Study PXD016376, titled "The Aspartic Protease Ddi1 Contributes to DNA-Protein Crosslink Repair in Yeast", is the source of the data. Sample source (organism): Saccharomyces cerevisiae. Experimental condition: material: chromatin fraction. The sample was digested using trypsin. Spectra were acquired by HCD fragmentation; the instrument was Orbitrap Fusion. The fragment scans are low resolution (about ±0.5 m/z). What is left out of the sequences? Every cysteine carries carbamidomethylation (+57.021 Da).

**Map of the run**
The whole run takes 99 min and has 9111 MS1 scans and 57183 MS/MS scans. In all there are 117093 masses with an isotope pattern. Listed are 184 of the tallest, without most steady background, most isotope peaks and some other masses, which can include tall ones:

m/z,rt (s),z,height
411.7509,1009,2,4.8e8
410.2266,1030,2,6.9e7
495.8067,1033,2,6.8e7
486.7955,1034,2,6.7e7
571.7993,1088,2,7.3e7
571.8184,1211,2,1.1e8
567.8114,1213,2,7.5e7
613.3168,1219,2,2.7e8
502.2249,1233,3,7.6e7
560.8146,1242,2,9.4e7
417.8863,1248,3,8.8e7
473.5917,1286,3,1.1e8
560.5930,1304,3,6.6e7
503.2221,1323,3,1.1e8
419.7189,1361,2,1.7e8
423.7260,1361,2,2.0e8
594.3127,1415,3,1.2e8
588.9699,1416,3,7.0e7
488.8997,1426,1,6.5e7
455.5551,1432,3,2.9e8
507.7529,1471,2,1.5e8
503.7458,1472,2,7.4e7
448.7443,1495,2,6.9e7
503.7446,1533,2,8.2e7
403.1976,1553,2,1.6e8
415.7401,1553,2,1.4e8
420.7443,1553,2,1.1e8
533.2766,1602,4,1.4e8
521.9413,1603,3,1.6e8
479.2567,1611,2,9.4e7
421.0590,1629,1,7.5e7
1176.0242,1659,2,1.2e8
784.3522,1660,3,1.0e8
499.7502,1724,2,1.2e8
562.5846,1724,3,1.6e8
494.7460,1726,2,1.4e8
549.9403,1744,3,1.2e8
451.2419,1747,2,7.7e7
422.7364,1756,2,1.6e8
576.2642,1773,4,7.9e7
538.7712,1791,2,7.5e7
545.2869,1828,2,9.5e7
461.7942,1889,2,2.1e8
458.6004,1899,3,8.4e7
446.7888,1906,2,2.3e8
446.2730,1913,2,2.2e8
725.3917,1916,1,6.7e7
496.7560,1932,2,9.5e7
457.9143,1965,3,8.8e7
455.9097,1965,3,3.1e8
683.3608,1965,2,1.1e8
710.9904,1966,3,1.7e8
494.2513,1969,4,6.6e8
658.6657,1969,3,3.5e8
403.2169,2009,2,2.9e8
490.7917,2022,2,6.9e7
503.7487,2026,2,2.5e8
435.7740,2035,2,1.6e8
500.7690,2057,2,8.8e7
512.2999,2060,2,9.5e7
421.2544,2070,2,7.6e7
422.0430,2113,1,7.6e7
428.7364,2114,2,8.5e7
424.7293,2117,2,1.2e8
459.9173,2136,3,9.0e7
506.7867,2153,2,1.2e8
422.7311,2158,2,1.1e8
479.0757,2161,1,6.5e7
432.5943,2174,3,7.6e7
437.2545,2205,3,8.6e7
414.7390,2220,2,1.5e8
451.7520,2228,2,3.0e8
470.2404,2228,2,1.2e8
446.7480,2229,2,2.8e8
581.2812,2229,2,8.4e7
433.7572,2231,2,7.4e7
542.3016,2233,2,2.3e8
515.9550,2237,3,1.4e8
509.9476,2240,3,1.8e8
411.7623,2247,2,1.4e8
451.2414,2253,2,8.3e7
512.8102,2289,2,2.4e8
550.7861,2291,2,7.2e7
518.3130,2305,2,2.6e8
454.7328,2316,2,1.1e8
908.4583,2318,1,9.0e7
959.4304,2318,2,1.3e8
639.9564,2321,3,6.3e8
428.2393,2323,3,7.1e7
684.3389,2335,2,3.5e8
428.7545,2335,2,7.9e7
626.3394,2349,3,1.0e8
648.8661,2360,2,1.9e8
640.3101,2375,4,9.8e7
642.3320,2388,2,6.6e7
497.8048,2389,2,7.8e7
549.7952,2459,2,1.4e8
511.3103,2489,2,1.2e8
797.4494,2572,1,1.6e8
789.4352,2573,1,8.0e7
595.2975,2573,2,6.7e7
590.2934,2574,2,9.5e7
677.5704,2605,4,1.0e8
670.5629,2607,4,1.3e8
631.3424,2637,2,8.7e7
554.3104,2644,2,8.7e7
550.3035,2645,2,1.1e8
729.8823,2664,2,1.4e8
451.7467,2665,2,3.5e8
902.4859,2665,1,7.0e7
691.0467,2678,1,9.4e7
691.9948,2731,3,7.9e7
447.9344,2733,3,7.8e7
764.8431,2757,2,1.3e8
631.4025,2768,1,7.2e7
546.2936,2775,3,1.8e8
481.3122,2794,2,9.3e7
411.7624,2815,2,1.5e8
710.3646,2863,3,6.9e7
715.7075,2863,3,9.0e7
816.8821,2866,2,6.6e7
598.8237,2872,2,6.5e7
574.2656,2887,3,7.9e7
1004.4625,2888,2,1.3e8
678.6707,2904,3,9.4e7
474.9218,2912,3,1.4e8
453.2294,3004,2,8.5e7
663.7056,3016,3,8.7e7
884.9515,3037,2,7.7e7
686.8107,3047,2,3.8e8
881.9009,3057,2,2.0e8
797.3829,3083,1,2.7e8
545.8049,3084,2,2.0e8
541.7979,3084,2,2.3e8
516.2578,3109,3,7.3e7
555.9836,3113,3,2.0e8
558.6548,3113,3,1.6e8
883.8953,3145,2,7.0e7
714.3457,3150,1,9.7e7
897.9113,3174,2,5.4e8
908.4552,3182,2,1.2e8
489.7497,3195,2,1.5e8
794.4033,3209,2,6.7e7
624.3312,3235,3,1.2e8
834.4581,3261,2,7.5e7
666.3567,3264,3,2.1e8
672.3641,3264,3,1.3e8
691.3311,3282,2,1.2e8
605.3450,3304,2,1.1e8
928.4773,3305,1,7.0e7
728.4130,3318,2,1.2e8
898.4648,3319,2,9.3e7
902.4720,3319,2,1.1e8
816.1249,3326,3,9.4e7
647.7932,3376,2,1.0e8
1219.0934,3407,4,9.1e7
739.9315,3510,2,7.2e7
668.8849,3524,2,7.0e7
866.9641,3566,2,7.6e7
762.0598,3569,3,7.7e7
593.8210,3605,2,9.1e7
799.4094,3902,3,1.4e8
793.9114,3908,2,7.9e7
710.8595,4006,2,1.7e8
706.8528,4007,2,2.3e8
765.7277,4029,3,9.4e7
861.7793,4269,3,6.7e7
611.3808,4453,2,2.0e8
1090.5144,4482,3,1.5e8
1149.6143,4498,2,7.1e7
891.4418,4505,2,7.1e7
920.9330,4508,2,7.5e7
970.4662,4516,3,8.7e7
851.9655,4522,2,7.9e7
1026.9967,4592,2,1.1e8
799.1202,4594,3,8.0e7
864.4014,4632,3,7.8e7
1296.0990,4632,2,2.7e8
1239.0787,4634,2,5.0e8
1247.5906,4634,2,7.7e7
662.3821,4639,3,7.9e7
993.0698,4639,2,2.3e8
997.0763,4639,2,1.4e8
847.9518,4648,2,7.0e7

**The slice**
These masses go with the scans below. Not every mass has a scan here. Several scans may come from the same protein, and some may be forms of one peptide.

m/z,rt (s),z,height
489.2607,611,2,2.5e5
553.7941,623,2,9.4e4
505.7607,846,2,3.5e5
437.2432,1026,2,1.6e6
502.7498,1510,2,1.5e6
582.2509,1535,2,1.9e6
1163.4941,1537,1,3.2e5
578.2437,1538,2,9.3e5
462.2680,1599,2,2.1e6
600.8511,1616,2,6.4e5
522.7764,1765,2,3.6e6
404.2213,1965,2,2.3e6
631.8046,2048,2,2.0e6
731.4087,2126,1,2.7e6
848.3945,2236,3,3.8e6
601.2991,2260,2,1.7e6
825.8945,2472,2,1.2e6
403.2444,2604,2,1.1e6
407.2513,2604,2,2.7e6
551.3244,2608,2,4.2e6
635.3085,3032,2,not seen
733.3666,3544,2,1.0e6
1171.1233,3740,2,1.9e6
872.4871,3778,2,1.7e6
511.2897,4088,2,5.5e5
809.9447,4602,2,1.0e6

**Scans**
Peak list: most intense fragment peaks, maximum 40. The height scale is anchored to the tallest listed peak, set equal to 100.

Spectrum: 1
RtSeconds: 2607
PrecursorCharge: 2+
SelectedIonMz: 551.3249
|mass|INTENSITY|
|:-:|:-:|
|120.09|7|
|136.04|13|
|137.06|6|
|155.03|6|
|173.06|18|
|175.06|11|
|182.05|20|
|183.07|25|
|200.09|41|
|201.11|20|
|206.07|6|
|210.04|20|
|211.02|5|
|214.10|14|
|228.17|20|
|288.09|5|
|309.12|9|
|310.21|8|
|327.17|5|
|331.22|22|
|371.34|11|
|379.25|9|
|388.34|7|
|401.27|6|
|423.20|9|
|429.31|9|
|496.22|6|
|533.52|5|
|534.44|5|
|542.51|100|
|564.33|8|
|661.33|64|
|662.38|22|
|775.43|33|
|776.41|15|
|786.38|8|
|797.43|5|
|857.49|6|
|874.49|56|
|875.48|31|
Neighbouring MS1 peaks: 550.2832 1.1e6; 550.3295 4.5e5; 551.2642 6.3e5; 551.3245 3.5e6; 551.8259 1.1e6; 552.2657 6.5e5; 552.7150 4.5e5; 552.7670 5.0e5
Possible sequences: {"QVVNPYLLR": 0.99}
Protein: Ribonucleoside-diphosphate reductase large chain 1 (RNR1, P21524) (or a close relative)
Assigned peaks: Imm-Y at 136.04, y1 at 175.06, a2 at 200.09, b2-H2O at 210.04, b2 at 228.17, y2 at 288.09, b3-H2O at 309.12, b3 at 327.17, y5++ at 331.22, y6++ at 388.34, y3 at 401.27, b4-H2O at 423.20, p-H2O++ at 542.51, y4 at 564.33, y5 at 661.33, y5 13C at 662.38, y6 at 775.43, y6 13C at 776.41, a7 at 786.38, b7-NH3 at 797.43, y7-NH3 at 857.49, y7 at 874.49, y7 13C at 875.48

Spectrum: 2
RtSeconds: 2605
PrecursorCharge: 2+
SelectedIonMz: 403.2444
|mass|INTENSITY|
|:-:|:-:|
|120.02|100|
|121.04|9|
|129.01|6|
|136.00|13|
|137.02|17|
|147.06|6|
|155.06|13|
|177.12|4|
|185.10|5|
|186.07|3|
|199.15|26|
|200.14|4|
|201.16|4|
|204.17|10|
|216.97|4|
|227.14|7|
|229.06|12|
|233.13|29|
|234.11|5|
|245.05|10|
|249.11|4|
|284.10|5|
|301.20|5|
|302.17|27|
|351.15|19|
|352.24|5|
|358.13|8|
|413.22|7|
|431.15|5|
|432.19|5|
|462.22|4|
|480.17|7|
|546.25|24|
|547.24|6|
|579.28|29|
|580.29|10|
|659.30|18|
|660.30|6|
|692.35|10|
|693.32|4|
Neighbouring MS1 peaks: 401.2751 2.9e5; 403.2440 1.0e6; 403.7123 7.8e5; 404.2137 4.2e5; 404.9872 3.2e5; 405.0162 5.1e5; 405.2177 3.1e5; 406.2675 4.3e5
Possible sequences: {"LLVEFGK": 0.95}
Protein: Transaldolase (TAL1, P15019)
Assigned peaks: Imm-F at 120.02, y1-H2O at 129.01, y1 at 147.06, a2 at 199.15, y2 at 204.17, b2 at 227.14, y3 at 351.15, y3 13C at 352.24, y4-H2O at 462.22, y4 at 480.17, y5 at 579.28, y5 13C at 580.29, b6 at 659.30, b6 13C at 660.30, y6 at 692.35, y6 13C at 693.32

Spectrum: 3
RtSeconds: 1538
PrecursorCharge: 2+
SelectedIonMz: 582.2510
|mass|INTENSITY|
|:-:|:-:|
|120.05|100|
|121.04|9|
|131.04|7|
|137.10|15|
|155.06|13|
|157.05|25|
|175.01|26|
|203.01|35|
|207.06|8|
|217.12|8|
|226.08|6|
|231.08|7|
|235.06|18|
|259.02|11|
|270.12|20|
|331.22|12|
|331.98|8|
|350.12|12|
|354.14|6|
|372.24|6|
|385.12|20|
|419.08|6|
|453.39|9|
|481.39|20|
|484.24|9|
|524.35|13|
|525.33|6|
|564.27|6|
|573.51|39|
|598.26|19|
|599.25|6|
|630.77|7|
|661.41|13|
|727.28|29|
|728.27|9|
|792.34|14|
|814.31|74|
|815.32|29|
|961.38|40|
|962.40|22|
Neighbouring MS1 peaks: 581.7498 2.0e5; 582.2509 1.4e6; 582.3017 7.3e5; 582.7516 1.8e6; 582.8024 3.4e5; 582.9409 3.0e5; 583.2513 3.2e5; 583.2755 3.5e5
Possible sequences: {"SDFSENVDDK[+8.0142]": 0.99}
Protein: Glutamine--tRNA ligase (GLN4, P13188)
Assigned peaks: Imm-F at 120.05, y1-H2O at 137.10, y1 at 155.06, a2 at 175.01, b2 at 203.01, y2 at 270.12, b3 at 350.12, y3 at 385.12, b4-H2O at 419.08, y8++ at 481.39, y4 at 484.24, p-H2O++ at 573.51, y5 at 598.26, y5 13C at 599.25, y6 at 727.28, y6 13C at 728.27, y7 at 814.31, y7 13C at 815.32, y8 at 961.38, y8 13C at 962.40

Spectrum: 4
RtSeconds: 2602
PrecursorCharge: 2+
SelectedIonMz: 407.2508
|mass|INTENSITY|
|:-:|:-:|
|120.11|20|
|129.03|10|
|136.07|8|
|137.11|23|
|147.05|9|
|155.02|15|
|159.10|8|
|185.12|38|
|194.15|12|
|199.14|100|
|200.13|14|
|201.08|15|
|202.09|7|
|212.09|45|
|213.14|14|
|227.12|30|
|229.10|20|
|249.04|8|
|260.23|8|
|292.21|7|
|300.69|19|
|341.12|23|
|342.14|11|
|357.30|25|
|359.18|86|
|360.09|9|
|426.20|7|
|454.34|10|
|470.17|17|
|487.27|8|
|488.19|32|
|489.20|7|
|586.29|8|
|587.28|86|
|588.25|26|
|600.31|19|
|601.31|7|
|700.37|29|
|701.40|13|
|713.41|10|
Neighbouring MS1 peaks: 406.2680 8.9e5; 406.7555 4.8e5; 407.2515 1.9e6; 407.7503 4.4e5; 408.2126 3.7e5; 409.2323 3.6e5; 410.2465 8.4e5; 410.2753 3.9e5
Compared with scan 2, the neutral mass is about 8.01 Da heavier. Shared peaks include that scan's b2. Shifted by that mass: scan 2's y1 to 155.02, y2 to 212.09, y3 to 359.18, y4 to 488.19, y5 to 587.28.
Possible sequences: {"LLVEFGK[+8.0142]": 0.99}
Protein: Transaldolase (TAL1, P15019)
Assigned peaks: Imm-F at 120.11, y1-H2O at 137.11, y1 at 155.02, y2-H2O at 194.15, a2 at 199.14, y2 at 212.09, b2 at 227.12, y3-H2O at 341.12, y3 at 359.18, y3 13C at 360.09, y4-H2O at 470.17, y4 at 488.19, y4 13C at 489.20, y5 at 587.28, y5 13C at 588.25, y6 at 700.37, y6 13C at 701.40

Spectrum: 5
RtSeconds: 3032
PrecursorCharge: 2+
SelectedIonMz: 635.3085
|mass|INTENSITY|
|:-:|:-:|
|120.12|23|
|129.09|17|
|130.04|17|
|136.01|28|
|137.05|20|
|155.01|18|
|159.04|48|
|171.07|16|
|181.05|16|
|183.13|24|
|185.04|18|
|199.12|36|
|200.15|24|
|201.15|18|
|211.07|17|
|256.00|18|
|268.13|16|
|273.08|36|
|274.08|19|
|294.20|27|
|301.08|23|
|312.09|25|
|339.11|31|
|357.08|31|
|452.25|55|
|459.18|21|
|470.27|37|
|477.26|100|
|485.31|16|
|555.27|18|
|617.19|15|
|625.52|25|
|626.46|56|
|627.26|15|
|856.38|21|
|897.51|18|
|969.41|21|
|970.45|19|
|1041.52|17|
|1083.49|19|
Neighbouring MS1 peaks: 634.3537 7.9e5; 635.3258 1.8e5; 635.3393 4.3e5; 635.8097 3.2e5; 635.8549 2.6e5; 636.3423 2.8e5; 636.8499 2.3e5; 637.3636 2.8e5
Possible sequences: {"NWLANWENSK[+8.0142]": 0.50}
Protein: Replication factor C subunit 1 (RFC1, P38630), if the peptide is right
Assigned peaks: y1 at 155.01, Imm-W at 159.04, a2 at 273.08, b2 at 301.08, y3-NH3 at 339.11, b4 or y4 at 485.31, p-H2O++ at 626.46, y7 at 856.38, y8 at 969.41

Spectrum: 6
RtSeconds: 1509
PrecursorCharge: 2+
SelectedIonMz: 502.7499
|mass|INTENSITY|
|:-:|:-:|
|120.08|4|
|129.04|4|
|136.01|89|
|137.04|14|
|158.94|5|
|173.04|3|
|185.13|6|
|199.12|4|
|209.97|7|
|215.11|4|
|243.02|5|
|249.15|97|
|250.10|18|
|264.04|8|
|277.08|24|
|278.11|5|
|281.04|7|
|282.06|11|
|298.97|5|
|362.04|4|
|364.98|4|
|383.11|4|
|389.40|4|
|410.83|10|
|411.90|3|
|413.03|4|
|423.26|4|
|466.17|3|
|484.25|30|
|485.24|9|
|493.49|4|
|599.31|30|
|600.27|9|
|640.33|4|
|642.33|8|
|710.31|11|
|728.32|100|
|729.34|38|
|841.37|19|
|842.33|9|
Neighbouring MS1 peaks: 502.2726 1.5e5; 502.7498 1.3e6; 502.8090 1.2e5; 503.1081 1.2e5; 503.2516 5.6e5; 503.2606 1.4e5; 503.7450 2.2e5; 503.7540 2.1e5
Possible sequences: {"YLEDTTPR[+10.0083]": 0.99}
Protein: Glutamine--tRNA ligase (GLN4, P13188)
Assigned peaks: y1 at 185.13, a2 at 249.15, b2 at 277.08, y2 at 282.06, y3 at 383.11, y4-H2O at 466.17, y4 at 484.25, y4 13C at 485.24, y5 at 599.31, y5 13C at 600.27, y6-H2O at 710.31, y6 at 728.32, y6 13C at 729.34, y7 at 841.37, y7 13C at 842.33

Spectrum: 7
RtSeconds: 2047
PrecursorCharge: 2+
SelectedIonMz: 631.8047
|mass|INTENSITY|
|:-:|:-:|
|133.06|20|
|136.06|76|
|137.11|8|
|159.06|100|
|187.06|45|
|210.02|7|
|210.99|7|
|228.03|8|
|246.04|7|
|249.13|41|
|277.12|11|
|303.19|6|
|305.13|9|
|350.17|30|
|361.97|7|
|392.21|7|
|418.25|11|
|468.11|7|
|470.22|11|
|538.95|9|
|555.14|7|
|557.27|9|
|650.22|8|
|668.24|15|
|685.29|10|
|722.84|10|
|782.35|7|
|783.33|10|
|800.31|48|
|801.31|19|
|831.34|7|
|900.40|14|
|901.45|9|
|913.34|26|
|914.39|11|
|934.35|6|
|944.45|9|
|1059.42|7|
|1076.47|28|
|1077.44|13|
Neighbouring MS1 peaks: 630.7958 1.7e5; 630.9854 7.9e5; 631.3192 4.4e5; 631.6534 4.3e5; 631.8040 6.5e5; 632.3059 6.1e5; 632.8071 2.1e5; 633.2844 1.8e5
Possible sequences: {"SVYIDQSHSLN": 0.99}
Protein: Ribonucleoside-diphosphate reductase large chain 1 (RNR1, P21524)
Assigned peaks: y1 at 133.06, Imm-Y at 136.06, a2 at 159.06, b2 at 187.06, y2-H2O at 228.03, y2 at 246.04, b3 at 350.17, y4 at 470.22, y9++ at 538.95, y5 at 557.27, y6-NH3 at 668.24, y6 at 685.29, y7-H2O at 782.35, y7-NH3 at 783.33, y7 at 800.31, y7 13C at 801.31, y8 or b8-NH3 at 913.34, y9-NH3 at 1059.42, y9 at 1076.47, y9 13C at 1077.44

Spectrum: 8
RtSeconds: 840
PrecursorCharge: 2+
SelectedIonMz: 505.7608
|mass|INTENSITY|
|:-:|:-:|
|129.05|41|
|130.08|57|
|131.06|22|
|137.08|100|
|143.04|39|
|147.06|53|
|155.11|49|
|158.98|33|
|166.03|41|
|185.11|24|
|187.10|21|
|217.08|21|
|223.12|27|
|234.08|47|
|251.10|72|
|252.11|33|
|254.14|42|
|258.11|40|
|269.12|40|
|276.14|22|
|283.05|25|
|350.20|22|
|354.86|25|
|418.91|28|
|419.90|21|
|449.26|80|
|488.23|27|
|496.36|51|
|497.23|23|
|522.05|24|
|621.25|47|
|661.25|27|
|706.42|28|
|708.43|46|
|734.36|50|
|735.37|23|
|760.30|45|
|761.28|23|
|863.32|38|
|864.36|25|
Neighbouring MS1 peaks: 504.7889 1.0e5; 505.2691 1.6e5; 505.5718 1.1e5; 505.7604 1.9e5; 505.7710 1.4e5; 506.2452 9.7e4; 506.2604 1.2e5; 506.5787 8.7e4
Possible sequences: {"IHVNYDNK[+8.0142]": 0.99}
Protein: Glutamine--tRNA ligase (GLN4, P13188)
Assigned peaks: y1-H2O at 137.08, y1 at 155.11, a2 at 223.12, b2 at 251.10, y2 at 269.12, b3 at 350.20, y7++ at 449.26, y5 at 661.25, y6 at 760.30, y6 13C at 761.28

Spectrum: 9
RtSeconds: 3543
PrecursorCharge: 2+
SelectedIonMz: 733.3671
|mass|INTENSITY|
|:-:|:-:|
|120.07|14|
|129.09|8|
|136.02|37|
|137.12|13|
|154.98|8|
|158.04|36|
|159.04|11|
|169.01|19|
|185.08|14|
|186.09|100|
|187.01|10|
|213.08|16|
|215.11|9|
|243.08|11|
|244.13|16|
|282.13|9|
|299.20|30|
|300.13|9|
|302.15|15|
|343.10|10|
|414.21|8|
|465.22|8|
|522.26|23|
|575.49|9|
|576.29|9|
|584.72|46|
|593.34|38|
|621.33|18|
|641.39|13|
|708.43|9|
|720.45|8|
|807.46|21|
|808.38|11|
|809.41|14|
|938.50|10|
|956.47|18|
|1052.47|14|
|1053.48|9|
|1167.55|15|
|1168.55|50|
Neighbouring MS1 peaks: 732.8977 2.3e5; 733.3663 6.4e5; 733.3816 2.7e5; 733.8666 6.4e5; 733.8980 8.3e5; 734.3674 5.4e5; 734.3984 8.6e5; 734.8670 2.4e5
Possible sequences: {"NALDNMSVVGYFK[+8.0142]": 0.99}
Protein: Replication factor C subunit 1 (RFC1, P38630)
Assigned peaks: Imm-F at 120.07, Imm-Y at 136.02, y1 at 154.98, a2 at 158.04, b2-NH3 at 169.01, b2 at 186.09, b3-NH3 at 282.13, b3 at 299.20, y2 at 302.15, b4 at 414.21, y3 at 465.22, y4 at 522.26, y10-H2O++ at 575.49, y10++ at 584.72, y5 at 621.33, y6 at 720.45, y7 at 807.46, y7 13C at 808.38, y8 at 938.50, y9 at 1052.47, y9 13C at 1053.48, y10 at 1167.55

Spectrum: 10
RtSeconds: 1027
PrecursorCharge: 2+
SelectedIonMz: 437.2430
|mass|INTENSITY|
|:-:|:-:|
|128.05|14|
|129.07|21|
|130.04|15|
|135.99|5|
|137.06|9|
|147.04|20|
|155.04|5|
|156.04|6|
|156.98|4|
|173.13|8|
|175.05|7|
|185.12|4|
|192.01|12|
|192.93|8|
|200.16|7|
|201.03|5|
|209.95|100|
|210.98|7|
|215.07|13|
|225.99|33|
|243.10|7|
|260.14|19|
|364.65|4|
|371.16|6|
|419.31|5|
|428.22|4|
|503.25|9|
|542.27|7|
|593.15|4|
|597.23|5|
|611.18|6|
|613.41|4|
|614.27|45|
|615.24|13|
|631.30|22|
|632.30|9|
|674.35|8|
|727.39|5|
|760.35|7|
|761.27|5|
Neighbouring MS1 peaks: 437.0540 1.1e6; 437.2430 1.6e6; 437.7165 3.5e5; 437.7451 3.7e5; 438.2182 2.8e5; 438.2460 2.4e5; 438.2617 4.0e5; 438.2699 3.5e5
Possible sequences: {"KNQENIK": 0.95}
Protein: rRNA-processing protein FCF1 (FCF1, Q05498)
Assigned peaks: y1-H2O at 129.07, y1 at 147.04, a2 at 215.07, b2-NH3 at 225.99, y2 at 260.14, b3 at 371.16, p-H2O++ at 428.22, y4 at 503.25, b5-NH3 at 597.23, b5 at 614.27, b5 13C at 615.24, y5 at 631.30, y5 13C at 632.30

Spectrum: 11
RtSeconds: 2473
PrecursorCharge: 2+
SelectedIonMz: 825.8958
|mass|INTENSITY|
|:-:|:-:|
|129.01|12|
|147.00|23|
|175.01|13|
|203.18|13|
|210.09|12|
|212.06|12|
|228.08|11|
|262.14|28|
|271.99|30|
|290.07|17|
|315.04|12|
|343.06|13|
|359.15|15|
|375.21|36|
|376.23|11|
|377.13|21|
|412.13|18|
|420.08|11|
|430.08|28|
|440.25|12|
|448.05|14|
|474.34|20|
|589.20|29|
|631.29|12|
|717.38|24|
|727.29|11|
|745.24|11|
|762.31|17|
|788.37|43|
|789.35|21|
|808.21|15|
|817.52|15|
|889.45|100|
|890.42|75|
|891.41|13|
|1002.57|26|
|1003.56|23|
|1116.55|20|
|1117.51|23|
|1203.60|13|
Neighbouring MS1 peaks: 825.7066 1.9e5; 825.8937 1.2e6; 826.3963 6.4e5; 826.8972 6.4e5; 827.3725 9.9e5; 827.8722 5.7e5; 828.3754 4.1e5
Possible sequences: {"SSDSASNITAQDVLDK": 0.99}
Protein: Replication factor C subunit 1 (RFC1, P38630)
Assigned peaks: y1-H2O at 129.01, y1 or a2 at 147.00, b2 at 175.01, y2 at 262.14, b3-H2O at 271.99, b3 at 290.07, b4-H2O at 359.15, y3 at 375.21, y3 13C at 376.23, b4 at 377.13, a5 at 420.08, b5-H2O at 430.08, b5 at 448.05, y4 at 474.34, y5 at 589.20, b7-H2O at 631.29, y6 at 717.38, b8-NH3 at 745.24, b8 at 762.31, y7 at 788.37, y7 13C at 789.35, y8 at 889.45, y9 at 1002.57, y10 at 1116.55, y11 at 1203.60

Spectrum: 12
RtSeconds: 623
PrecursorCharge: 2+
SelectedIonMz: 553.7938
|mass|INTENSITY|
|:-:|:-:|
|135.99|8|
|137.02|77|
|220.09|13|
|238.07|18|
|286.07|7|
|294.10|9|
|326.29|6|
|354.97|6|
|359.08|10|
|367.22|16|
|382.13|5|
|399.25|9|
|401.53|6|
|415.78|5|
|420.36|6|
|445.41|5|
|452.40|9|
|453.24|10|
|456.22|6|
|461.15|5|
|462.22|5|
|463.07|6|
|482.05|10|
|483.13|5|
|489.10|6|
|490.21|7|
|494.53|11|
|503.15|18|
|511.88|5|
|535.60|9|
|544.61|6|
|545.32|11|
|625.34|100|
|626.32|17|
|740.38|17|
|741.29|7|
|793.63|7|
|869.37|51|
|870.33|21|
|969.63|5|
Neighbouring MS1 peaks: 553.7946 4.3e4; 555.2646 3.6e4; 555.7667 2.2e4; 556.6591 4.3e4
Possible sequences: {"TK[+8.0142]EDPELTR[+10.0083]": 0.99}
Protein: rRNA-processing protein FCF1 (FCF1, Q05498)
Assigned peaks: b2-H2O at 220.09, b2 at 238.07, y2 at 286.07, b3 at 367.22, y3-NH3 at 382.13, y3 at 399.25, y8++ at 503.15, y5 at 625.34, y5 13C at 626.32, y6 at 740.38, y6 13C at 741.29, y7 at 869.37, y7 13C at 870.33

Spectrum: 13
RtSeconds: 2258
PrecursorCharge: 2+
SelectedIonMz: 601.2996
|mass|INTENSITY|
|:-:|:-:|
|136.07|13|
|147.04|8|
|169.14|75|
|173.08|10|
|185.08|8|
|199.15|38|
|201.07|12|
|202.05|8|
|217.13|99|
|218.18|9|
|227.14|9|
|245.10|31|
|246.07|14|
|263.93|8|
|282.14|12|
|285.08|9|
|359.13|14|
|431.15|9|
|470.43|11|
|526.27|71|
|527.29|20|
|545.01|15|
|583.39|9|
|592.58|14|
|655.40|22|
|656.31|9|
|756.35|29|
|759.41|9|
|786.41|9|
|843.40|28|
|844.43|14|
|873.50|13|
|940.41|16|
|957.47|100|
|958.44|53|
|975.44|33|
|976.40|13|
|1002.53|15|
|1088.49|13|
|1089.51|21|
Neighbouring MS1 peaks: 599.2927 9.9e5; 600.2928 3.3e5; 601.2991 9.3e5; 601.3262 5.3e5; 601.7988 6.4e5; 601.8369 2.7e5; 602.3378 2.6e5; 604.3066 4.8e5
Possible sequences: {"LMNSTEPFPR[+10.0083]": 0.99}
Protein: Transaldolase (TAL1, P15019)
Assigned peaks: y1 at 185.08, a2 at 217.13, b2-H2O at 227.14, b2 at 245.10, y2 at 282.14, b3 at 359.13, y4 at 526.27, y4 13C at 527.29, y9++ at 545.01, p-H2O++ at 592.58, y5 at 655.40, y5 13C at 656.31, y6 at 756.35, y7 at 843.40, y7 13C at 844.43, y8-NH3 at 940.41, y8 at 957.47, y8 13C at 958.44, y9 at 1088.49

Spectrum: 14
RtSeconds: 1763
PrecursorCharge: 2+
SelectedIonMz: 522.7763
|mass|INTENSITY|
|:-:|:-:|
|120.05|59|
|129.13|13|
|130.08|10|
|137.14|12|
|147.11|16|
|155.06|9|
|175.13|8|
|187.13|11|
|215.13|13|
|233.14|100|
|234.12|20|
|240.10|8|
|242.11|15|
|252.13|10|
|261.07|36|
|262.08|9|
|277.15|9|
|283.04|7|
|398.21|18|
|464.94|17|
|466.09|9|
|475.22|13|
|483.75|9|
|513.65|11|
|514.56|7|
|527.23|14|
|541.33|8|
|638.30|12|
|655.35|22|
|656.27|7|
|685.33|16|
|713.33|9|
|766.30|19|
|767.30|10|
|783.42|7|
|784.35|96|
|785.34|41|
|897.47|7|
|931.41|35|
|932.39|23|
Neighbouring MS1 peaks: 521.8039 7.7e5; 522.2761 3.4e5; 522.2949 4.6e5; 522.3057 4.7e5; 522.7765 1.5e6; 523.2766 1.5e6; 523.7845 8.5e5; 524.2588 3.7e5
Possible sequences: {"LFEQEGVSK[+8.0142]": 0.99}
Protein: Transaldolase (TAL1, P15019)
Assigned peaks: Imm-F at 120.05, y1-H2O at 137.14, y1 at 155.06, a2 at 233.14, y2 at 242.11, b2 at 261.07, y4 at 398.21, p-H2O++ at 513.65, y5 at 527.23, y6-NH3 at 638.30, y6 at 655.35, y6 13C at 656.27, y7-H2O at 766.30, y7 at 784.35, y7 13C at 785.34, y8 at 931.41, y8 13C at 932.39

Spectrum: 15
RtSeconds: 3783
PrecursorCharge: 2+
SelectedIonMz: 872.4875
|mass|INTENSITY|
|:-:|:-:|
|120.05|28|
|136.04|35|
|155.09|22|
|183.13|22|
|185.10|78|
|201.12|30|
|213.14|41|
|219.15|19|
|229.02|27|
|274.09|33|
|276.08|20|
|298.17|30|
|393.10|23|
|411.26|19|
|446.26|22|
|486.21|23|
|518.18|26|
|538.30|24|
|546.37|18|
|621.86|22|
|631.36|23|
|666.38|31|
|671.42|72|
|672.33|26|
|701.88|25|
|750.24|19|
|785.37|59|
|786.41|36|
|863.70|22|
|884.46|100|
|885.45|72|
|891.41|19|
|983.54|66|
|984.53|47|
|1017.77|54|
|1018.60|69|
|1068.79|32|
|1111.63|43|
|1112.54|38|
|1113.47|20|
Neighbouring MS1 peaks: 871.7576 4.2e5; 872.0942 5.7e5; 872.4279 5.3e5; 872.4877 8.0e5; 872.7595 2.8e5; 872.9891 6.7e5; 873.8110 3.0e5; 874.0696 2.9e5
Possible sequences: {"VLSGEFQVVNPYLLR[+10.0083]": 0.99}
Protein: Ribonucleoside-diphosphate reductase large chain 1 (RNR1, P21524) (or a close relative)
Assigned peaks: Imm-F at 120.05, Imm-Y at 136.04, y1 or a2 at 185.10, b2 at 213.14, y2 at 298.17, y3 at 411.26, b5 at 486.21, y5 at 671.42, y5 13C at 672.33, y6 at 785.37, y6 13C at 786.41, p-H2O++ at 863.70, y7 at 884.46, y7 13C at 885.45, y8 at 983.54, y8 13C at 984.53, y9 at 1111.63, y9 13C at 1112.54

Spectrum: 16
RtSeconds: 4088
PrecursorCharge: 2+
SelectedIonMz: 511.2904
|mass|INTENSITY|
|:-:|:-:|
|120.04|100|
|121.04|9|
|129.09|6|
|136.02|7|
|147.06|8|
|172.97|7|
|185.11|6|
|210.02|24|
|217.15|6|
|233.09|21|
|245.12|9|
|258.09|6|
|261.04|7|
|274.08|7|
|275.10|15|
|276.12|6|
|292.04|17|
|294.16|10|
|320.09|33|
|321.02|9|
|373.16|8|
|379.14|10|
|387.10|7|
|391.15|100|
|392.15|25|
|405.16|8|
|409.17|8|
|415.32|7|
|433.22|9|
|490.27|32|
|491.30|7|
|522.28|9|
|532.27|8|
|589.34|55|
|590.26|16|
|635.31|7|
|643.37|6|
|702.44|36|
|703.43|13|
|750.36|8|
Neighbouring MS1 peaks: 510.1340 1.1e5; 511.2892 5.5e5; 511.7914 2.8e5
Possible sequences: {"N[+0.9840]GFIVVPFK": 0.98}
Protein: Ribosomal RNA-processing protein 7 (RRP7, P25368)
Assigned peaks: Imm-F at 120.04, y1-H2O at 129.09, y1 at 147.06, b2 at 172.97, a3 at 292.04, y2 at 294.16, b3 at 320.09, y3-H2O at 373.16, y3 at 391.15, y3 13C at 392.15, a4 at 405.16, b4 at 433.22, y4 at 490.27, y4 13C at 491.30, b5 at 532.27, y5 at 589.34, y5 13C at 590.26, y6 at 702.44, y6 13C at 703.43

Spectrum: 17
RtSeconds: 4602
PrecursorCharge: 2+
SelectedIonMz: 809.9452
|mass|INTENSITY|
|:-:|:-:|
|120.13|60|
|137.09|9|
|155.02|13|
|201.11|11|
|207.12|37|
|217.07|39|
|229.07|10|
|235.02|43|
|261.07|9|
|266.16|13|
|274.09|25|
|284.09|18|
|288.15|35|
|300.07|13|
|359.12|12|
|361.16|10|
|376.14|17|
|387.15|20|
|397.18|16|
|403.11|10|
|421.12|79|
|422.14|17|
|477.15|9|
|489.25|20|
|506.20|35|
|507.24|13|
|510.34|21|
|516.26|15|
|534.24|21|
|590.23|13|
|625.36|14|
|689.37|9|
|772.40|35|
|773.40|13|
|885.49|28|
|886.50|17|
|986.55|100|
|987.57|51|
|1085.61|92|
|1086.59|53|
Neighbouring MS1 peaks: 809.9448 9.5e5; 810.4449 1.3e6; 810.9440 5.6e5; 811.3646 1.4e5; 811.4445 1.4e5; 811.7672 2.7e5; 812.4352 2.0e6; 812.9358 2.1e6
Possible sequences: {"FSADIVTLFDLIEK[+8.0142]": 0.99}
Protein: Transaldolase (TAL1, P15019)
Assigned peaks: y1-H2O at 137.09, y1 at 155.02, a2 at 207.12, b2-H2O at 217.07, b2 at 235.02, y2-H2O at 266.16, y2 at 284.09, b3-H2O at 288.15, y3 at 397.18, b4-H2O at 403.11, b4 at 421.12, b4 13C at 422.14, a5 at 506.20, y4 at 510.34, b5-H2O at 516.26, b5 at 534.24, y5 at 625.36, y6 at 772.40, y6 13C at 773.40, y7 at 885.49, y7 13C at 886.50, y8 at 986.55, y8 13C at 987.57, y9 at 1085.61, y9 13C at 1086.59

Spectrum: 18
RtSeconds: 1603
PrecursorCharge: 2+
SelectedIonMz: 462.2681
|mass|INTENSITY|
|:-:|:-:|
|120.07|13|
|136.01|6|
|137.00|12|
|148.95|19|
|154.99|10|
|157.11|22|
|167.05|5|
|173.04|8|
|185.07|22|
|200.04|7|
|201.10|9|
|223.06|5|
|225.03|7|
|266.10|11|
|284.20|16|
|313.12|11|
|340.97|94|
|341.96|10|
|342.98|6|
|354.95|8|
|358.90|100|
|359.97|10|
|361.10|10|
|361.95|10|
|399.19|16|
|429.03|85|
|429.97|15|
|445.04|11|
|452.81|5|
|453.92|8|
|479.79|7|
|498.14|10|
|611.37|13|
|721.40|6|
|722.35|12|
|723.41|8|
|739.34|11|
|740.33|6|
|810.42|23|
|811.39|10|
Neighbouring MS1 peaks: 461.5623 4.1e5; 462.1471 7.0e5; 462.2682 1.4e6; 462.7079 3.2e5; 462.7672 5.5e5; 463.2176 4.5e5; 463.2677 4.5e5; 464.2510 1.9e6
Possible sequences: {"IAQLVDEK[+8.0142]": 0.99}
Protein: Glutamine--tRNA ligase (GLN4, P13188)
Assigned peaks: y1-H2O at 137.00, y1 at 154.99, a2 at 157.11, b2-H2O at 167.05, b2 at 185.07, y2-H2O at 266.10, y2 at 284.20, b3 at 313.12, y3 at 399.19, y4 at 498.14, y5 at 611.37, y6-H2O at 721.40, y6-NH3 at 722.35, y6 at 739.34, y6 13C at 740.33, y7 at 810.42, y7 13C at 811.39

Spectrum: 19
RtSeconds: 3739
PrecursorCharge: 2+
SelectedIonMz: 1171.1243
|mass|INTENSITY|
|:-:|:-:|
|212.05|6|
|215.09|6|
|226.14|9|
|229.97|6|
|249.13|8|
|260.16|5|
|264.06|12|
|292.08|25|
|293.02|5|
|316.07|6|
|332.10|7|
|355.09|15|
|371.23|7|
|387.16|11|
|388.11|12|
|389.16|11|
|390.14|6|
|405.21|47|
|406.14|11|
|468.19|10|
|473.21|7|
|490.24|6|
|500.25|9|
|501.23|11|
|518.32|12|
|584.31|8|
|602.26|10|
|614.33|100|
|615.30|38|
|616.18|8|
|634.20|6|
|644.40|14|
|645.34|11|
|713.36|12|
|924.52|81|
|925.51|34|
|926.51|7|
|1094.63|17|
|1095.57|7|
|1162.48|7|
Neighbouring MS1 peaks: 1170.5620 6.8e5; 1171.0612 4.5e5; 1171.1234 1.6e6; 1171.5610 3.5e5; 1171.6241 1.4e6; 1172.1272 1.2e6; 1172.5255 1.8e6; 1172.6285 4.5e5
Possible sequences: {"QYLITQN[+0.9840]GSIQGLPNVPQELK": 0.75}
Protein: Ribonucleoside-diphosphate reductase large chain 1 (RNR1, P21524) (or a close relative), if the peptide is right
Assigned peaks: y2 at 260.16, a2 at 264.06, b2 at 292.08, y3-H2O at 371.23, b3-H2O at 387.16, b3-NH3 at 388.11, b3 at 405.21, b3 13C at 406.14, a4 at 490.24, b4-H2O or y4-NH3 at 500.25, b4-NH3 at 501.23, b4 at 518.32, b5-NH3 at 602.26, y5 at 614.33, y5 13C at 615.30, y6 at 713.36, y8 at 924.52, y8 13C at 925.51, y10 at 1094.63, y10 13C at 1095.57

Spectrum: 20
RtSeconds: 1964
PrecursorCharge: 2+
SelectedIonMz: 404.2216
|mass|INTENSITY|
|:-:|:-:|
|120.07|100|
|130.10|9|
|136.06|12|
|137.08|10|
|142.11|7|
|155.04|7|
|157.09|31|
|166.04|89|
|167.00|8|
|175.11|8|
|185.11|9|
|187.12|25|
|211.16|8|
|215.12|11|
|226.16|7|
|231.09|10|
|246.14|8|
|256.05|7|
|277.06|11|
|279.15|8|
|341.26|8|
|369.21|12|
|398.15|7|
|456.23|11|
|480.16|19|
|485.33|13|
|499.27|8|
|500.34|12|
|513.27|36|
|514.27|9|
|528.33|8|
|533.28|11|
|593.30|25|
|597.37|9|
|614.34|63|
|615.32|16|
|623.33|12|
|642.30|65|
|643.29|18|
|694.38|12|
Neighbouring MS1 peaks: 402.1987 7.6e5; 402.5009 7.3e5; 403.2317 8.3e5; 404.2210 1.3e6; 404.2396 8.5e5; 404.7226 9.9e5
Possible sequences: {"RVLSGEF": 0.95}
Protein: Ribonucleoside-diphosphate reductase large chain 1 (RNR1, P21524) (or a close relative)
Assigned peaks: Imm-F at 120.07, y1 at 166.04, b2 at 256.05, y2-H2O at 277.06, a3 at 341.26, b3 at 369.21, b4 at 456.23, a5 at 485.33, b5 at 513.27, b5 13C at 514.27, b6 at 642.30, b6 13C at 643.29

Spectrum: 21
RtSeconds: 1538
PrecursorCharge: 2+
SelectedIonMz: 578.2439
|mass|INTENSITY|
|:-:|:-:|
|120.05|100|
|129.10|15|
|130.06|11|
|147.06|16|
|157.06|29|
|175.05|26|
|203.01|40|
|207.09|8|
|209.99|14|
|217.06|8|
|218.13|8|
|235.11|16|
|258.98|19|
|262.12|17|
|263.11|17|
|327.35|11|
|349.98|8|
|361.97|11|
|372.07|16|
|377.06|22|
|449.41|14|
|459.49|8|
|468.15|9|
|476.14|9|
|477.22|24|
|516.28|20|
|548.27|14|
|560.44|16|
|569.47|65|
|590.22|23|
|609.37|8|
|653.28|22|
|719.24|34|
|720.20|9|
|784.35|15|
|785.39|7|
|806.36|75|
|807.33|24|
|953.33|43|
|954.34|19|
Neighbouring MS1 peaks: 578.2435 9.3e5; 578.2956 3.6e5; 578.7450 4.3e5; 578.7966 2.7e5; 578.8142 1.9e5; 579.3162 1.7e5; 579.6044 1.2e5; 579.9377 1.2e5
Against scan 3, this peptide measures about 8.01 Da lighter. The peaks in common include scan 3's b2 and b3. Shifted by that mass: that scan's y1 to 147.06, y2 to 262.12, y3 to 377.06, y4 to 476.14, y5 to 590.22.
Possible sequences: {"SDFSENVDDK": 0.99}
Protein: Glutamine--tRNA ligase (GLN4, P13188)
Assigned peaks: Imm-F at 120.05, y1-H2O at 129.10, y1 at 147.06, a2 at 175.05, b2 at 203.01, y2 at 262.12, b3 at 349.98, y3 at 377.06, y4 at 476.14, y8++ at 477.22, p-H2O++ at 569.47, y5 at 590.22, y6 at 719.24, y6 13C at 720.20, y7 at 806.36, y7 13C at 807.33, y8 at 953.33, y8 13C at 954.34

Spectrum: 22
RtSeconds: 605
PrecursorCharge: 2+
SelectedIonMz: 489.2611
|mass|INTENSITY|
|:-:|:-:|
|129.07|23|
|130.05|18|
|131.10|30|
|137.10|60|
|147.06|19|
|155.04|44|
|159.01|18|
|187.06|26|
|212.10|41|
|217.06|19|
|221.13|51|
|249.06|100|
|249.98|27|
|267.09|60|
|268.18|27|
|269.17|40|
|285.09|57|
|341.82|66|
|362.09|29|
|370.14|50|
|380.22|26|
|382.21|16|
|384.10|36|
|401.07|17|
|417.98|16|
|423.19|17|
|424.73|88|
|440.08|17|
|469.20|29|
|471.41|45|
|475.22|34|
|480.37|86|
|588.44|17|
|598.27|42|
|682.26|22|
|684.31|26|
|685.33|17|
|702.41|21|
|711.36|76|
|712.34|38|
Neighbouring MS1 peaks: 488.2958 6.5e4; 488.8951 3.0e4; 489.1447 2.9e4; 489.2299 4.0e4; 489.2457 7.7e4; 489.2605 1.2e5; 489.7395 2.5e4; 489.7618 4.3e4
Possible sequences: {"EHLEVTGGK[+8.0142]": 0.99}
Protein: Glutamine--tRNA ligase (GLN4, P13188)
Assigned peaks: y1-H2O at 137.10, y1 at 155.04, y2 at 212.10, b2-H2O at 249.06, b2 at 267.09, y3 at 269.17, b3-H2O at 362.09, y4 at 370.14, b3 at 380.22, y8++ at 424.73, y5 at 469.20, p-H2O++ at 480.37, y6 at 598.27, y7 at 711.36, y7 13C at 712.34

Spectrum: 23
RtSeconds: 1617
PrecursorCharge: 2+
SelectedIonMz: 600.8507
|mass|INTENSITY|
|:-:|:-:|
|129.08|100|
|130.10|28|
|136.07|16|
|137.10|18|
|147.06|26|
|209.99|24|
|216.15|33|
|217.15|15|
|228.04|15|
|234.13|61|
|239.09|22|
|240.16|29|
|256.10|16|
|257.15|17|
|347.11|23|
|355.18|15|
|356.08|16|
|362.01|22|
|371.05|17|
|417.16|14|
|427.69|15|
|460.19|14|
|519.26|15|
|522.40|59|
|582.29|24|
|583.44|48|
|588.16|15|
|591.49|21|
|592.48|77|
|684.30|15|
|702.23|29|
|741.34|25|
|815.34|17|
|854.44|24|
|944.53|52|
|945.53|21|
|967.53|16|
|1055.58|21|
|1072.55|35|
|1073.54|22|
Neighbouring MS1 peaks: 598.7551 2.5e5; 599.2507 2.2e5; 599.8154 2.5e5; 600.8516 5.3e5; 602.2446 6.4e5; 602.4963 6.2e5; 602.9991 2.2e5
Possible sequences: {"KQEINQLLSK": 0.99}
Protein: Ribosomal RNA-processing protein 7 (RRP7, P25368)
Assigned peaks: y1-H2O at 129.08, y1 at 147.06, y2 at 234.13, b2-H2O at 239.09, b2-NH3 at 240.16, b2 at 257.15, y3 at 347.11, b7++ at 427.69, y4 at 460.19, y6 at 702.23, b6 at 741.34, y7 at 815.34, b7 at 854.44, y8 at 944.53, y8 13C at 945.53, b8 at 967.53, y9-NH3 at 1055.58, y9 at 1072.55, y9 13C at 1073.54

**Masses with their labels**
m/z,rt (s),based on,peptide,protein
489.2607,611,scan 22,EHLEVTGGK[+8.0142],GLN4
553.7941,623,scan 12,TK[+8.0142]EDPELTR[+10.0083],FCF1
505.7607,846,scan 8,IHVNYDNK[+8.0142],GLN4
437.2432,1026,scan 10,KNQENIK,FCF1
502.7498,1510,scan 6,YLEDTTPR[+10.0083],GLN4
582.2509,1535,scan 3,SDFSENVDDK[+8.0142],GLN4
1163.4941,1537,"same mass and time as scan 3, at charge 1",SDFSENVDDK[+8.0142],GLN4
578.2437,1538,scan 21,SDFSENVDDK,GLN4
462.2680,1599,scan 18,IAQLVDEK[+8.0142],GLN4
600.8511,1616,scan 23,KQEINQLLSK,RRP7
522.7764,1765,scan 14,LFEQEGVSK[+8.0142],TAL1
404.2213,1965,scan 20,RVLSGEF,RNR1 (or a close relative)
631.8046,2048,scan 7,SVYIDQSHSLN,RNR1
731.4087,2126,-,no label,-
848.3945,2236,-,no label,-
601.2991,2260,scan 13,LMNSTEPFPR[+10.0083],TAL1
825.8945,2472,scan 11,SSDSASNITAQDVLDK,RFC1
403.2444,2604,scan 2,LLVEFGK,TAL1
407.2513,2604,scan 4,LLVEFGK[+8.0142],TAL1
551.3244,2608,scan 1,QVVNPYLLR,RNR1 (or a close relative)
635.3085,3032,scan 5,NWLANWENSK[+8.0142] (uncertain),"RFC1, if the peptide is right"
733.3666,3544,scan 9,NALDNMSVVGYFK[+8.0142],RFC1
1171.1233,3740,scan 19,QYLITQN[+0.9840]GSIQGLPNVPQELK (uncertain),"RNR1 (or a close relative), if the peptide is right"
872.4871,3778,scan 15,VLSGEFQVVNPYLLR[+10.0083],RNR1 (or a close relative)
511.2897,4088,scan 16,N[+0.9840]GFIVVPFK,RRP7
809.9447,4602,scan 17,FSADIVTLFDLIEK[+8.0142],TAL1

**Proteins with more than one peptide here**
- Scans 1, 7, 15 and 20: 4 peptides of Ribonucleoside-diphosphate reductase large chain 1 (RNR1, P21524). These scans cover residues 632-647 and 703-713 of its 888 residues. 3 of the peptides could also come from a close relative. Scan 19 may belong here too.
- Scans 2, 4, 13, 14 and 17: 4 peptides of Transaldolase (TAL1, P15019). These scans cover residues 89-95, 130-138, 264-273 and 318-331 of its 335 residues.
- Scans 3, 6, 8, 18, 21 and 22: 5 peptides of Glutamine--tRNA ligase (GLN4, P13188). These scans cover residues 243-251, 501-508, 562-569, 619-628 and 664-671 of its 809 residues.
- Scans 9 and 11: 2 peptides of Replication factor C subunit 1 (RFC1, P38630). These scans cover residues 97-112 and 394-406 of its 861 residues. Scan 5 may belong here too.
- Scans 10 and 12: 2 peptides of rRNA-processing protein FCF1 (FCF1, Q05498). These scans cover residues 27-42 of its 189 residues.
- Scans 16 and 23: 2 peptides of Ribosomal RNA-processing protein 7 (RRP7, P25368). These scans cover residues 11-19 and 267-276 of its 297 residues.